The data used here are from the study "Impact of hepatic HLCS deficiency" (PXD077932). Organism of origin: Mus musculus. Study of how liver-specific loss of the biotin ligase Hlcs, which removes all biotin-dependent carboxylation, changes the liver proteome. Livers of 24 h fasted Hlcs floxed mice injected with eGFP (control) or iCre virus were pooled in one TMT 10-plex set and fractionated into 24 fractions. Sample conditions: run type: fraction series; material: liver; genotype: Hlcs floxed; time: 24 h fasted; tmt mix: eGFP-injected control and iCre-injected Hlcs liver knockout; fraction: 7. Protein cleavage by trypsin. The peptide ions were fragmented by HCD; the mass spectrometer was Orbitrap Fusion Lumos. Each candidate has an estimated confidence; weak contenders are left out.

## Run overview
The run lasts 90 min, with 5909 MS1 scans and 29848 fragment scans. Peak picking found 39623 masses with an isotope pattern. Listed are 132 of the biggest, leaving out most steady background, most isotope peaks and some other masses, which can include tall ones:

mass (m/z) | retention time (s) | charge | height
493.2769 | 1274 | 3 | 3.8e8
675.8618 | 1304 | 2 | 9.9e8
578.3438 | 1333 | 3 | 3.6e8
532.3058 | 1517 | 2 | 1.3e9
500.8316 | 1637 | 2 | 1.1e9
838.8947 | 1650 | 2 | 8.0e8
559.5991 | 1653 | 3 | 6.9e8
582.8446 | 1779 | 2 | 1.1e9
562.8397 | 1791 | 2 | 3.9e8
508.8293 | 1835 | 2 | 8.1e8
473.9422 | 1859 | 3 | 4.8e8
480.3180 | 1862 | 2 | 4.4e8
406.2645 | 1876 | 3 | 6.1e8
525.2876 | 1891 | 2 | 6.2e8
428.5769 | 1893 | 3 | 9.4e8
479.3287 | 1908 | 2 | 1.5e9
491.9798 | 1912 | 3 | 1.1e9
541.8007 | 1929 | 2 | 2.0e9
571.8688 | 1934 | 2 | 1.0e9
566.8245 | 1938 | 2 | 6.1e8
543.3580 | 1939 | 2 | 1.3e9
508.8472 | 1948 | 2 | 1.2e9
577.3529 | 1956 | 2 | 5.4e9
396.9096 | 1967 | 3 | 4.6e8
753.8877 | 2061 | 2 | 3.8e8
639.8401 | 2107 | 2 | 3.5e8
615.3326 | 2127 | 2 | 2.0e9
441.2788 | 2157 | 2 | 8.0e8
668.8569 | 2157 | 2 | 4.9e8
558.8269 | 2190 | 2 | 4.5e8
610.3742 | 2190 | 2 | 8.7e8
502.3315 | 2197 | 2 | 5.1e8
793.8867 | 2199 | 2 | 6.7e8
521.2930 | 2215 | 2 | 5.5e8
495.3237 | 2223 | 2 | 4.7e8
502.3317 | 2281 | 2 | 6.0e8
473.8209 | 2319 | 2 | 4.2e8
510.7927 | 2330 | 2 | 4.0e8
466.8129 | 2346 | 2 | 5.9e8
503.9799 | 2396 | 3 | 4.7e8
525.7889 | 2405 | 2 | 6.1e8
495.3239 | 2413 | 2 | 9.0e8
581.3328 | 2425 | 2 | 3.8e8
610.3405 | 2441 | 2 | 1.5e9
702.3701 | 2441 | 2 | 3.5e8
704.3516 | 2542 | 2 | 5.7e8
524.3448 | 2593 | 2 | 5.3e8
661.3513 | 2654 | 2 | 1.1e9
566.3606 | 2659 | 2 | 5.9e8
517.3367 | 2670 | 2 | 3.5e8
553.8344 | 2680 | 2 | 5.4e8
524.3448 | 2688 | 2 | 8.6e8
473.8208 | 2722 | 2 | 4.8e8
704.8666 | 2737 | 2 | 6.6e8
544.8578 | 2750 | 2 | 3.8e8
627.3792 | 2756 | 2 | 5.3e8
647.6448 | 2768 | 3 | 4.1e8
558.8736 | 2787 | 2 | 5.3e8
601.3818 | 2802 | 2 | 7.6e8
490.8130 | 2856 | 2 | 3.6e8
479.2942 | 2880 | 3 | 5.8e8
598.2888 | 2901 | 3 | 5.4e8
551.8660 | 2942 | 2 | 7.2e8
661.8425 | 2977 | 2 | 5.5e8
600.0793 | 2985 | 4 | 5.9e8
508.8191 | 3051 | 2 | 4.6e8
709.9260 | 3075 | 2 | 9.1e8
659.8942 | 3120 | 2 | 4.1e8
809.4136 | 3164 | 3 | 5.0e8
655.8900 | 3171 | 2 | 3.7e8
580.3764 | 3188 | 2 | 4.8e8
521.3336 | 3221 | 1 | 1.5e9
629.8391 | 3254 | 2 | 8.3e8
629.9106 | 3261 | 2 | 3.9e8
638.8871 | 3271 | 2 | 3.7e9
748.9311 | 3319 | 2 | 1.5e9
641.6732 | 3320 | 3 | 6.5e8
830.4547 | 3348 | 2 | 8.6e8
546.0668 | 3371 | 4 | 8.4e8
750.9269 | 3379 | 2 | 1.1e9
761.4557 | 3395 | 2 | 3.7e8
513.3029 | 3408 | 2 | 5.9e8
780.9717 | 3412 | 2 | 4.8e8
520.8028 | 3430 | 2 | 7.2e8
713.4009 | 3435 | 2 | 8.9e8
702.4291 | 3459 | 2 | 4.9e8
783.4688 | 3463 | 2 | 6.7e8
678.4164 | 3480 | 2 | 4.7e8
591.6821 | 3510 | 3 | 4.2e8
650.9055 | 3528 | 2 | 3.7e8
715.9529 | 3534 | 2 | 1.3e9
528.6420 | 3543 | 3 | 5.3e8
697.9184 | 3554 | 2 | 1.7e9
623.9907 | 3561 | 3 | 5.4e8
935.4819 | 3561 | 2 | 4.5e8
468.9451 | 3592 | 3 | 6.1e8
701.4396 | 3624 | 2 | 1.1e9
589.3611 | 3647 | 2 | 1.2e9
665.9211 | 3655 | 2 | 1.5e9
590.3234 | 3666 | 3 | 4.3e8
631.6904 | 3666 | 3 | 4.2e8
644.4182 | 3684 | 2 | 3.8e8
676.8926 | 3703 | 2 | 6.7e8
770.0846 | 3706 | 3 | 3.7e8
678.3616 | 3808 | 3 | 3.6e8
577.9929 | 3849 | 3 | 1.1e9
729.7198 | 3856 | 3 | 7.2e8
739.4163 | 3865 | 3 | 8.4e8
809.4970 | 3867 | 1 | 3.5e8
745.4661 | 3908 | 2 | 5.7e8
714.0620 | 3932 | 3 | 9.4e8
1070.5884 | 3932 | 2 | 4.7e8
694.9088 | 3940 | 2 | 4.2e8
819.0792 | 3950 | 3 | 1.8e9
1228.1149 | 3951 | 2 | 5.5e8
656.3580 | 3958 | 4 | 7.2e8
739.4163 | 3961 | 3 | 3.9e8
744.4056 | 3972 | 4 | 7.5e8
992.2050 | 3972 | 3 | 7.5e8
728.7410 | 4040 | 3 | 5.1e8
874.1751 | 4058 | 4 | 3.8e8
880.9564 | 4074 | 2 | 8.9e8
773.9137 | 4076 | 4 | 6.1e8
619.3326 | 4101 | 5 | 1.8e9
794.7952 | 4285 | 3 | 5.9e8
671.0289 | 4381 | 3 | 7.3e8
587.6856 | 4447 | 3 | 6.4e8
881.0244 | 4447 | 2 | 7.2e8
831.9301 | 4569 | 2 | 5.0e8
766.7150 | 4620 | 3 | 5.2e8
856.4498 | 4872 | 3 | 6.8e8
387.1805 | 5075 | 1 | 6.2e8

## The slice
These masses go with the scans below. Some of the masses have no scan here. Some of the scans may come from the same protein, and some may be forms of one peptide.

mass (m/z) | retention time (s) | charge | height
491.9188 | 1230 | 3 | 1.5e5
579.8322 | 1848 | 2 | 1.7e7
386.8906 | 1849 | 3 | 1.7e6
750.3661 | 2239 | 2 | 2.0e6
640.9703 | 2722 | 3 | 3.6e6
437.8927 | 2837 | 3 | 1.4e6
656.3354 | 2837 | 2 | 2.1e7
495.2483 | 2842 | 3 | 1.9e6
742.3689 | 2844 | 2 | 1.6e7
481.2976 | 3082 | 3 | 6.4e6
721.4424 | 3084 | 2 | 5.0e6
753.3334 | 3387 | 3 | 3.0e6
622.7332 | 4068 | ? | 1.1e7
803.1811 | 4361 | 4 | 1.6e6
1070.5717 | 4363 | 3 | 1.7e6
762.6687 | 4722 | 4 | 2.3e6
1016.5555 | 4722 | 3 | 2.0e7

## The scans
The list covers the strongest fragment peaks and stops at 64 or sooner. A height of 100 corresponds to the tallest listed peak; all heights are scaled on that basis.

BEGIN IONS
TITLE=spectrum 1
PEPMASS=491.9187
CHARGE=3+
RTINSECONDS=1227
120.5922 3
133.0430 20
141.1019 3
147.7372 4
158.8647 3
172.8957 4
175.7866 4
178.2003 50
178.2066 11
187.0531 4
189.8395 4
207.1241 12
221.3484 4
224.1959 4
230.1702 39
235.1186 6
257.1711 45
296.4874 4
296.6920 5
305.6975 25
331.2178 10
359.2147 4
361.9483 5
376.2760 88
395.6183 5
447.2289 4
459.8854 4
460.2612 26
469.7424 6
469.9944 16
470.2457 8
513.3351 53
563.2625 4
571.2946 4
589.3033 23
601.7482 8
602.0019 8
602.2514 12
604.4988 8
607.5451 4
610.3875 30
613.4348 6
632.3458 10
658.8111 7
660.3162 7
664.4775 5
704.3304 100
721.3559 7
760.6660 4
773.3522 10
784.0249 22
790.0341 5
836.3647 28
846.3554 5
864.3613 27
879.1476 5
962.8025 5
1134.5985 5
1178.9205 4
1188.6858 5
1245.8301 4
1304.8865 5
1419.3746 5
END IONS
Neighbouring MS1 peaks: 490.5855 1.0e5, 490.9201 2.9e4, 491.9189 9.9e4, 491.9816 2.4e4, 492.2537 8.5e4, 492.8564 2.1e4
Match: (tmt)-TEEDC(cam)PHK(tmt)
P(correct): 99%
Labelled peaks:
133.04 imm(C(cam))
207.12 internal PH-CO
230.17 intact tag
235.12 internal PH
257.17 y2^2
305.70 y3^2
331.22 b1
376.28 y1
460.26 b2
513.34 y2
563.26 y7-H2O^2
571.29 b3-H2O
589.30 b3
610.39 y3
704.33 b4
836.36 a5
846.36 b5-H2O
864.36 b5

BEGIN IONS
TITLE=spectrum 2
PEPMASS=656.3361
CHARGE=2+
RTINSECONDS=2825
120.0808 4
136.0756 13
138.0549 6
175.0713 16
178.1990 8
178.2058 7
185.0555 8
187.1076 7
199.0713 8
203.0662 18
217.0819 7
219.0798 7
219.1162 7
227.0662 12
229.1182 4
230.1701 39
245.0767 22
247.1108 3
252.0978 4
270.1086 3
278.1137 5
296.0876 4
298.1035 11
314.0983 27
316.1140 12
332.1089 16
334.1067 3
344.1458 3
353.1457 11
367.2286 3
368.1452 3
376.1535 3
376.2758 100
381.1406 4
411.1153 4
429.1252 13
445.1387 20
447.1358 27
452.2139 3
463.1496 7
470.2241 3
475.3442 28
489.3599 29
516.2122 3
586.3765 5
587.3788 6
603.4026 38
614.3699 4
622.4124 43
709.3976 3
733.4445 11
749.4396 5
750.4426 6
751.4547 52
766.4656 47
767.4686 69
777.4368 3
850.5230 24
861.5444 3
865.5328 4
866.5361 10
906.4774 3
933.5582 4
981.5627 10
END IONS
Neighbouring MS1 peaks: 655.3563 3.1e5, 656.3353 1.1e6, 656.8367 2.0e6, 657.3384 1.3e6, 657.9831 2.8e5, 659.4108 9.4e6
Match: DSEDVYNLK(tmt)
P(correct): 99%
Labelled peaks:
136.08 imm(Y)
175.07 a2
185.06 b2-H2O
199.07 internal SE-H2O
203.07 b2
217.08 internal SE
227.07 internal ED-H2O
230.17 intact tag
245.08 internal ED
278.11 internal YN
314.10 b3-H2O
332.11 b3
344.15 internal EDV
376.28 y1
429.13 b4-H2O
447.14 b4
489.36 y2
586.38 y3-NH3
603.40 y3
749.44 y4-NH3
766.47 y4
865.53 y5

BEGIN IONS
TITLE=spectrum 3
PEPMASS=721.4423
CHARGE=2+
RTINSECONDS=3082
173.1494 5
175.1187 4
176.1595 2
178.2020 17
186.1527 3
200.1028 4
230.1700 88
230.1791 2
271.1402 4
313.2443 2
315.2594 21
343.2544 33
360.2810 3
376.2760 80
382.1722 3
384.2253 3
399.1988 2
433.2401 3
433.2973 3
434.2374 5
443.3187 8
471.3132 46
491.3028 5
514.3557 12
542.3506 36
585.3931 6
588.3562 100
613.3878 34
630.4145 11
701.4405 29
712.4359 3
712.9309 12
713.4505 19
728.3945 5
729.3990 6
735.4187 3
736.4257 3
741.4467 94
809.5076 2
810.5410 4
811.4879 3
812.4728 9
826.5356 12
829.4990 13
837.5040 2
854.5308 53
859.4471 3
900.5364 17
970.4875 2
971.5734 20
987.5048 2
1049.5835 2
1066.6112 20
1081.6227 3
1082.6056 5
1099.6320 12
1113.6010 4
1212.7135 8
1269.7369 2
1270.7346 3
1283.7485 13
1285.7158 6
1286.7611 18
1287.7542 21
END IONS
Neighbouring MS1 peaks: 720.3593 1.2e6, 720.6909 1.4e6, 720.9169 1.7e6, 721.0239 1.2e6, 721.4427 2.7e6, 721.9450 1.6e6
Match: (tmt)-LQAAQLPDK(tmt)
P(correct): 99%
Labelled peaks:
200.10 internal QA
230.17 intact tag
271.14 internal QAA
315.26 a1
343.25 b1
376.28 y1
384.23 internal AAQL
399.20 internal QAAQ
443.32 a2
471.31 b2
491.30 y2
514.36 a3
542.35 b3
585.39 a4
588.36 y3
613.39 b4
701.44 y4
712.44 precursor-H2O^2
712.93 precursor-NH3^2
713.45 a5
741.45 b5
811.49 y5-H2O
812.47 y5-NH3
826.54 a6
829.50 y5
837.50 b6-NH3
854.53 b6
900.54 y6
971.57 y7
1049.58 b8-NH3
1066.61 b8
1081.62 y8-H2O
1082.61 y8-NH3
1099.63 y8

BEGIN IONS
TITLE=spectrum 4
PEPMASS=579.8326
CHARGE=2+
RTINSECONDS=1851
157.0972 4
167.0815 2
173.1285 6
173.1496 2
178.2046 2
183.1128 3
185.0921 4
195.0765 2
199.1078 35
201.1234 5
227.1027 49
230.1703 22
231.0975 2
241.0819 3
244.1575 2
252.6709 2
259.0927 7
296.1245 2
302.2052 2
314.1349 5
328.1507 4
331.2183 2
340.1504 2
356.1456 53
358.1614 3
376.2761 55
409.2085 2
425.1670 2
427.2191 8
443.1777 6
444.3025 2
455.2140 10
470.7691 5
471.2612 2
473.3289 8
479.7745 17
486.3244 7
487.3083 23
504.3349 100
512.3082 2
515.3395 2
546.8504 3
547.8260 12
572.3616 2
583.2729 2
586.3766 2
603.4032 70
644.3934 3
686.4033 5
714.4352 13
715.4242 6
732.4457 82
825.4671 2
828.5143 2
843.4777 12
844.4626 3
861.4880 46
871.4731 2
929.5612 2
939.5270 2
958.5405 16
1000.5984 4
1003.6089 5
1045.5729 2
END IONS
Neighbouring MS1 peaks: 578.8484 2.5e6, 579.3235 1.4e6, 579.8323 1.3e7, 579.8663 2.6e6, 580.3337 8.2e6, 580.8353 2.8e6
Match: LSPEEVQK(tmt)
P(correct): 99%
Labelled peaks:
157.10 internal SP-CO
167.08 internal SP-H2O
173.13 a2
183.11 b2-H2O
185.09 internal SP
199.11 internal PE-CO
201.12 b2
227.10 internal PE
230.17 intact tag
231.10 internal EE-CO
241.08 internal EE-H2O
259.09 internal EE
296.12 internal SPE-H2O
314.13 internal SPE
340.15 internal EEV-H2O
356.15 internal PEE
358.16 internal EEV
376.28 y1
409.21 b4-H2O
427.22 b4
443.18 internal SPEE
455.21 internal PEEV
470.77 y6-H2O^2
471.26 y6-NH3^2
479.77 y6^2
486.32 y2-H2O
487.31 y2-NH3
504.33 y2
583.27 internal PEEVQ
586.38 y3-NH3
603.40 y3
714.44 y4-H2O
715.42 y4-NH3
732.45 y4
843.48 y5-H2O
844.46 y5-NH3
861.49 y5
958.54 y6
1045.57 y7

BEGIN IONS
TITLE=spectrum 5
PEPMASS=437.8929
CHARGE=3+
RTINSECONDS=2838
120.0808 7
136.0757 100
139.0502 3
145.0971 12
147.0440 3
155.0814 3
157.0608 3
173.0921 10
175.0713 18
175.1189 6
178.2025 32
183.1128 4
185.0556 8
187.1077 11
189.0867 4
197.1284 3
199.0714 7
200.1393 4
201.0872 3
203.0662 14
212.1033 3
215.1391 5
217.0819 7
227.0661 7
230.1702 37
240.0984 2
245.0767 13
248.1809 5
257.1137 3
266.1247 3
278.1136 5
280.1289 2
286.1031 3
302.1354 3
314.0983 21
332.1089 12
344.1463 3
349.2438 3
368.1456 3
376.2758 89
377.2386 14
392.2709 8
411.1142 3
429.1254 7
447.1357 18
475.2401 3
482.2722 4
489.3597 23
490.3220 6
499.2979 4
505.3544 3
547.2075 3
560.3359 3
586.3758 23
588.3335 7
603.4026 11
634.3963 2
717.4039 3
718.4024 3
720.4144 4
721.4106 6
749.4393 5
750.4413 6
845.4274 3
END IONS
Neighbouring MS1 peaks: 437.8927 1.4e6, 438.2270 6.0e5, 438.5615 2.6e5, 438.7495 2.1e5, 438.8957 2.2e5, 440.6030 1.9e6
The same neutral mass as scan 2, at another charge and at about the same time. Recurring here: that scan's b2, b3, b4, y1, y2 and y3.
Match: DSEDVYNLK(tmt)
P(correct): 99%
Labelled peaks:
136.08 imm(Y)
175.07 a2
185.06 b2-H2O
189.09 internal SE-CO
199.07 internal SE-H2O
203.07 b2
217.08 internal SE
227.07 internal ED-H2O
230.17 intact tag
245.08 internal ED
278.11 internal YN
314.10 b3-H2O
332.11 b3
344.15 internal EDV
376.28 y1
429.13 b4-H2O
447.14 b4
482.27 y6-NH3^2
489.36 y2
586.38 y3-NH3
603.40 y3
749.44 y4-NH3

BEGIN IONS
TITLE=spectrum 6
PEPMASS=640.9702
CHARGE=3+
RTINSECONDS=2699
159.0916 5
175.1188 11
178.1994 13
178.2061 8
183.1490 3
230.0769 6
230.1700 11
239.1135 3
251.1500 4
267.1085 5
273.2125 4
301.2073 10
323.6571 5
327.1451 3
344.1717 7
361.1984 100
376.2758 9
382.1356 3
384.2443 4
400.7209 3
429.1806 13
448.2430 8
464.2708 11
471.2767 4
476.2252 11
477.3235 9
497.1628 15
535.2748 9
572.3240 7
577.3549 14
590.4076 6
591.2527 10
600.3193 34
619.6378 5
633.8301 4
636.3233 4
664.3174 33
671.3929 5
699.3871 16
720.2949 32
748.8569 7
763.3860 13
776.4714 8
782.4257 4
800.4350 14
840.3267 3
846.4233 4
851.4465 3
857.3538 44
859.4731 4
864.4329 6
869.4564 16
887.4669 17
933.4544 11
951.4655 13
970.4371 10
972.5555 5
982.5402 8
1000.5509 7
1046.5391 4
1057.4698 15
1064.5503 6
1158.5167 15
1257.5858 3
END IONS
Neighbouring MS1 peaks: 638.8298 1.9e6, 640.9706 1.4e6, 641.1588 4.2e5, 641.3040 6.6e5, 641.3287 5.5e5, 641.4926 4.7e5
Match: (tmt)-AM(ox)SEVTSLHEDDWR
P(correct): 99%
Labelled peaks:
159.09 imm(W)
175.12 y1
230.17 intact tag
239.11 internal HE-CO
251.15 internal LH
267.11 internal HE
273.21 a1
301.21 b1
344.17 y2-NH3
361.20 y2
382.14 internal HED
384.24 b2-CH4SO
429.18 y6^2
448.24 b2
471.28 b3-CH4SO
476.23 y3
497.16 internal HEDD
535.27 b3
591.25 y4
600.32 b4-CH4SO
619.64 precursor-CH4SO^3
636.32 a4
664.32 b4
699.39 b5-CH4SO
720.29 y5
763.39 b5
800.44 b6-CH4SO
840.33 y6-NH3
846.42 b6-H2O
857.35 y6
864.43 b6
887.47 b7-CH4SO
933.45 b7-H2O
951.47 b7
970.44 y7
1000.55 b8-CH4SO
1046.54 b8-H2O
1057.47 y8
1064.55 b8
1158.52 y9
1257.59 y10

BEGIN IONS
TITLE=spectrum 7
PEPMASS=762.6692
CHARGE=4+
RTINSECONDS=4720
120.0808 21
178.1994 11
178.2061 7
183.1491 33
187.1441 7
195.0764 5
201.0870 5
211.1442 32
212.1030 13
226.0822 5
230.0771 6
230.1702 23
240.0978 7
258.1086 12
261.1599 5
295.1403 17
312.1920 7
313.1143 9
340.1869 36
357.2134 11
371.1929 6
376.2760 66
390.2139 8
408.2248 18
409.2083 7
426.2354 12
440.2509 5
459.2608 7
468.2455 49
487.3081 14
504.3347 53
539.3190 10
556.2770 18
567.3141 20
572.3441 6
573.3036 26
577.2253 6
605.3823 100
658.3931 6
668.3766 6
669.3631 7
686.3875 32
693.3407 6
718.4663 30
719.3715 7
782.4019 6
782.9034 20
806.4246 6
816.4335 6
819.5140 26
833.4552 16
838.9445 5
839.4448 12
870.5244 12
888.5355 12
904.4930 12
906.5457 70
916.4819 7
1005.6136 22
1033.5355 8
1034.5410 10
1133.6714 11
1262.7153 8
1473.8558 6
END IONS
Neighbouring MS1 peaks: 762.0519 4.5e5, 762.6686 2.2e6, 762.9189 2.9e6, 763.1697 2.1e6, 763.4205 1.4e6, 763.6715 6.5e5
Match: NPTLFIFAENDTVIPLEQVSTLTQK(tmt)
P(correct): 99%
Labelled peaks:
120.08 imm(F)
183.15 internal IP-CO
195.08 b2-NH3
201.09 internal AE
211.14 internal IP
212.10 b2
230.08 internal ND
230.17 intact tag
240.10 internal EQ-H2O
258.11 internal EQ
261.16 internal LF
295.14 b3-H2O
312.19 internal PTL
340.19 internal PLE
371.19 internal LEQ
376.28 y1
408.22 b4-H2O
409.21 b4-NH3
426.24 b4
459.26 internal PTLF
468.25 internal PLEQ
487.31 y2-NH3
504.33 y2
556.28 b5-NH3
567.31 internal PLEQV
572.34 internal PTLFI
573.30 b5
605.38 y3
658.39 a6
668.38 b6-H2O
669.36 b6-NH3
686.39 b6
718.47 y4
816.43 b7-NH3
819.51 y5
833.46 b7
888.54 y6-H2O
904.49 b8
906.55 y6
1005.61 y7
1033.54 b9
1034.54 b9 iso1
1133.67 y8
1262.72 y9

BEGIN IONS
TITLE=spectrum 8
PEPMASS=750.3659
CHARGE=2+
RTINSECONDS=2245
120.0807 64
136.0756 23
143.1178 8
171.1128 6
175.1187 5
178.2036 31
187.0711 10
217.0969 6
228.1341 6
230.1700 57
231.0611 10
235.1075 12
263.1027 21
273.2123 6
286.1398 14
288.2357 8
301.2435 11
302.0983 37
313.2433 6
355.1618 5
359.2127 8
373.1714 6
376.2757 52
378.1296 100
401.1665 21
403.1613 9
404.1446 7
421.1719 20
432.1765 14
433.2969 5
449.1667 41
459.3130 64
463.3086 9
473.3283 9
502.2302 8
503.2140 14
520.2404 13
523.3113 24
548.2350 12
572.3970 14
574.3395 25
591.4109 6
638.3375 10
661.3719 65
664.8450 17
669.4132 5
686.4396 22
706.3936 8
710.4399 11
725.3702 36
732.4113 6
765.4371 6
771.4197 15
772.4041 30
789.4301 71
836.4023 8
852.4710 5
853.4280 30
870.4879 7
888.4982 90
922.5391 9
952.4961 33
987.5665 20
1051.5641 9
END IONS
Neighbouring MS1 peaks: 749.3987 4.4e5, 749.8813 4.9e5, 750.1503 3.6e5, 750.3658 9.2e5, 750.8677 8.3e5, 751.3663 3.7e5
Match: FDDAVVQSDM(ox)K(tmt)
P(correct): 99%
Labelled peaks:
120.08 imm(F)
230.17 intact tag
235.11 a2
263.10 b2
286.14 internal DAV
302.10 internal DDA
376.28 y1
378.13 b3
401.17 internal DDAV
421.17 a4
449.17 b4
459.31 y2-CH4SO
520.24 a5
523.31 y2
548.24 b5
574.34 y3-CH4SO
638.34 y3
661.37 y4-CH4SO
725.37 y4
789.43 y5-CH4SO
836.40 y5-NH3
853.43 y5
888.50 y6-CH4SO
952.50 y6
987.57 y7-CH4SO
1051.56 y7

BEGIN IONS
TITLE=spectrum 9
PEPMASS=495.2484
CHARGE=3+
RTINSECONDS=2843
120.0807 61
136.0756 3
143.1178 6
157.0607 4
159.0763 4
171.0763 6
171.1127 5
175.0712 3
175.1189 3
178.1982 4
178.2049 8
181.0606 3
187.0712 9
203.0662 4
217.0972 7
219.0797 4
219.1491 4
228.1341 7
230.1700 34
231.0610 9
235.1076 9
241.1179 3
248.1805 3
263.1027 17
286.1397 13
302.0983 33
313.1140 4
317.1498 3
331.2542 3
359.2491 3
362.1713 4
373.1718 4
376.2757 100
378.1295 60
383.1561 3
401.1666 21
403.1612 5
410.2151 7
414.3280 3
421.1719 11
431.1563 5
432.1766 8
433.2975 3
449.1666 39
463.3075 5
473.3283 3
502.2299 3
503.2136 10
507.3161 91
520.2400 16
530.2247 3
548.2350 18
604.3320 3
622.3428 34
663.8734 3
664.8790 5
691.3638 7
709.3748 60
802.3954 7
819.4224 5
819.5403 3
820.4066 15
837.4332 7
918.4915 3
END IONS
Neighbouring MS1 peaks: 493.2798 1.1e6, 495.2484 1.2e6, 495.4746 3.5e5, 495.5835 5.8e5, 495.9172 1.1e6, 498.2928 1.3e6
Relative to scan 8, the neutral mass is about 15.99 Da lighter. Shared peaks include scan 8's b2, b3, b4, b5 and y1. Moved by the same mass: that scan's y2 to 507.32, y3 to 622.34, y4 to 709.37, y5 to 837.43.
Match: FDDAVVQSDMK(tmt)
P(correct): 99%
Labelled peaks:
120.08 imm(F)
143.12 internal AV-CO
159.08 internal DA-CO
171.11 internal AV
175.07 internal SD-CO
187.07 internal DA
203.07 internal SD
228.13 internal VQ
230.17 intact tag
231.06 internal DD
235.11 a2
263.10 b2
286.14 internal DAV
302.10 internal DDA
359.25 y1-NH3
376.28 y1
378.13 b3
401.17 internal DDAV
410.22 y5-H2O^2
421.17 a4
431.16 b4-H2O
449.17 b4
507.32 y2
520.24 a5
530.22 b5-H2O
548.24 b5
604.33 y3-H2O
622.34 y3
691.36 y4-H2O
709.37 y4
819.42 y5-H2O
820.41 y5-NH3
837.43 y5
918.49 y6-H2O

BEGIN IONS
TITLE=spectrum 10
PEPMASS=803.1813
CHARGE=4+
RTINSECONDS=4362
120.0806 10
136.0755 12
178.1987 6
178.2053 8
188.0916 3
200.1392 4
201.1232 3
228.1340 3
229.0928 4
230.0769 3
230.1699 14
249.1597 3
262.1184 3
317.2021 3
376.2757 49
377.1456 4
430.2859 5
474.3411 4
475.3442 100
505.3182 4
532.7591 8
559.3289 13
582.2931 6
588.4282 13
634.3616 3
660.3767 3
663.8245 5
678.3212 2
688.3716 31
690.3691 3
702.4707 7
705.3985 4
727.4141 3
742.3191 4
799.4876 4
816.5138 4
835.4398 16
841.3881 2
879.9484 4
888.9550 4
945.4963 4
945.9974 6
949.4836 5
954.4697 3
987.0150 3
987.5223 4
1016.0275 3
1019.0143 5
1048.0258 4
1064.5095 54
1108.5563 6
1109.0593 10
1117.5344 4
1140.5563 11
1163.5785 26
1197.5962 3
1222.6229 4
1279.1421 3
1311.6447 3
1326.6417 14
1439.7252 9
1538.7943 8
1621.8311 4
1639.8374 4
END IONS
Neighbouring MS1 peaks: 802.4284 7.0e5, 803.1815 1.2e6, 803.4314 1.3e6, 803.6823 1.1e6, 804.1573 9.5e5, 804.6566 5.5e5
Match: (tmt)-SLEEFNDVYLVTHLM(ox)GADLNNIVK(tmt) with an M+1 precursor
P(correct): 99%
Labelled peaks:
120.08 imm(F)
136.08 imm(Y)
200.14 internal LN-CO
201.12 internal VT
228.13 internal LN
229.09 internal NN
230.08 internal ND
230.17 intact tag
262.12 internal FN
317.20 b1
376.28 y1
377.15 internal FND
430.29 b2
475.34 y2
559.33 b3
588.43 y3
660.38 a4
688.37 b4
702.47 y4
799.49 y5-NH3
816.51 y5
835.44 b5
879.95 b13-H2O^2
888.96 b13^2
945.50 b14^2
946.00 b14^2 iso1
949.48 b6
1019.01 b15^2
1064.51 b7
1140.56 b18^2
1163.58 b8
1326.64 b9
1439.73 b10
1538.79 b11
1621.83 b12-H2O
1639.84 b12

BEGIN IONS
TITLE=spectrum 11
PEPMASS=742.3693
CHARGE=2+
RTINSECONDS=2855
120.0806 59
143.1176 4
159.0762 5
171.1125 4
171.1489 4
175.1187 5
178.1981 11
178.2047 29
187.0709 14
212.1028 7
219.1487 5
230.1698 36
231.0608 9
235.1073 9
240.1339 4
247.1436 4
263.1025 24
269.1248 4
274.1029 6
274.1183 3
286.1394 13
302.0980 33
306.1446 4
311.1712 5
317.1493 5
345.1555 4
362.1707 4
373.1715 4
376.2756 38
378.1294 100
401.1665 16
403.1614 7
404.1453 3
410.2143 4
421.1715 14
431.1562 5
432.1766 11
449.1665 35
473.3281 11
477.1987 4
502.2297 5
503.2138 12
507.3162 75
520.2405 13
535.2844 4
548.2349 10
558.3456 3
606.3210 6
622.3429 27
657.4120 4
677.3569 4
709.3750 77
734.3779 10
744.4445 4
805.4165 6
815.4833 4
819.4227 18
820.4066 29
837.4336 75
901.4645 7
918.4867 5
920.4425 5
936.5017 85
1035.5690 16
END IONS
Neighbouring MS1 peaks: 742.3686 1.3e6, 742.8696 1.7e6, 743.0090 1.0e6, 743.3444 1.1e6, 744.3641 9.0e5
The same neutral mass as scan 9, at another charge and at about the same time. The peaks in common include scan 9's b3, b4, b5, y1, y2, y3, y4 and y5.
Match: FDDAVVQSDMK(tmt)
P(correct): 99%
Labelled peaks:
120.08 imm(F)
143.12 internal AV-CO
159.08 internal DA-CO
171.11 internal AV
187.07 internal DA
230.17 intact tag
231.06 internal DD
235.11 a2
263.10 b2
286.14 internal DAV
302.10 internal DDA
376.28 y1
378.13 b3
401.17 internal DDAV
410.21 y5-H2O^2
421.17 a4
431.16 b4-H2O
449.17 b4
507.32 y2
520.24 a5
548.23 b5
622.34 y3
709.38 y4
819.42 y5-H2O
820.41 y5-NH3
837.43 y5
918.49 y6-H2O
936.50 y6
1035.57 y7

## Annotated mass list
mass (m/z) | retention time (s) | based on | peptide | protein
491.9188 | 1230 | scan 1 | (tmt)-TEEDC(cam)PHK(tmt) | Cd68
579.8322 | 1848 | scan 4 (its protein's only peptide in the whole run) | LSPEEVQK(tmt) | Pam16 (rests on one peptide)
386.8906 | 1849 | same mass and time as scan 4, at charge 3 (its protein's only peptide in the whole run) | LSPEEVQK(tmt) | Pam16 (rests on one peptide)
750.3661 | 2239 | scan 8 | FDDAVVQSDM(ox)K(tmt) | Hspa8
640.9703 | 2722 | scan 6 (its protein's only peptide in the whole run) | (tmt)-AM(ox)SEVTSLHEDDWR | Lsr (rests on one peptide)
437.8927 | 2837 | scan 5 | DSEDVYNLK(tmt) | Cmbl
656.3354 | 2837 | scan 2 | DSEDVYNLK(tmt) | Cmbl
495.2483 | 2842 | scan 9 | FDDAVVQSDMK(tmt) | Hspa8
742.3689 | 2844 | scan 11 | FDDAVVQSDMK(tmt) | Hspa8
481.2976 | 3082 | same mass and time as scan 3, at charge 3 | (tmt)-LQAAQLPDK(tmt) | Cd68
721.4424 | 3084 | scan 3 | (tmt)-LQAAQLPDK(tmt) | Cd68
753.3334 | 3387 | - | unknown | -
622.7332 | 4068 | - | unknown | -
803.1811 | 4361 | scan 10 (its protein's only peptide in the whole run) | (tmt)-SLEEFNDVYLVTHLM(ox)GADLNNIVK(tmt) with an M+1 precursor | Mapk14 (rests on one peptide)
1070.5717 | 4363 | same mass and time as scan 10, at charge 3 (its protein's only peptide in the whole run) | (tmt)-SLEEFNDVYLVTHLM(ox)GADLNNIVK(tmt) with an M+1 precursor | Mapk14 (rests on one peptide)
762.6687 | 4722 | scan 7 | NPTLFIFAENDTVIPLEQVSTLTQK(tmt) | Cmbl
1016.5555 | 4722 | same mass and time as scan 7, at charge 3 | NPTLFIFAENDTVIPLEQVSTLTQK(tmt) | Cmbl

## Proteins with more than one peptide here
- Scans 1 and 3: 2 peptides of Macrosialin (Cd68, P31996). These scans cover residues 18-25 and 269-277 of its 326 residues.
- Scans 2, 5 and 7: 2 peptides of Carboxymethylenebutenolidase homolog (Cmbl, Q8R1G2). These scans cover residues 160-193 of its 245 residues.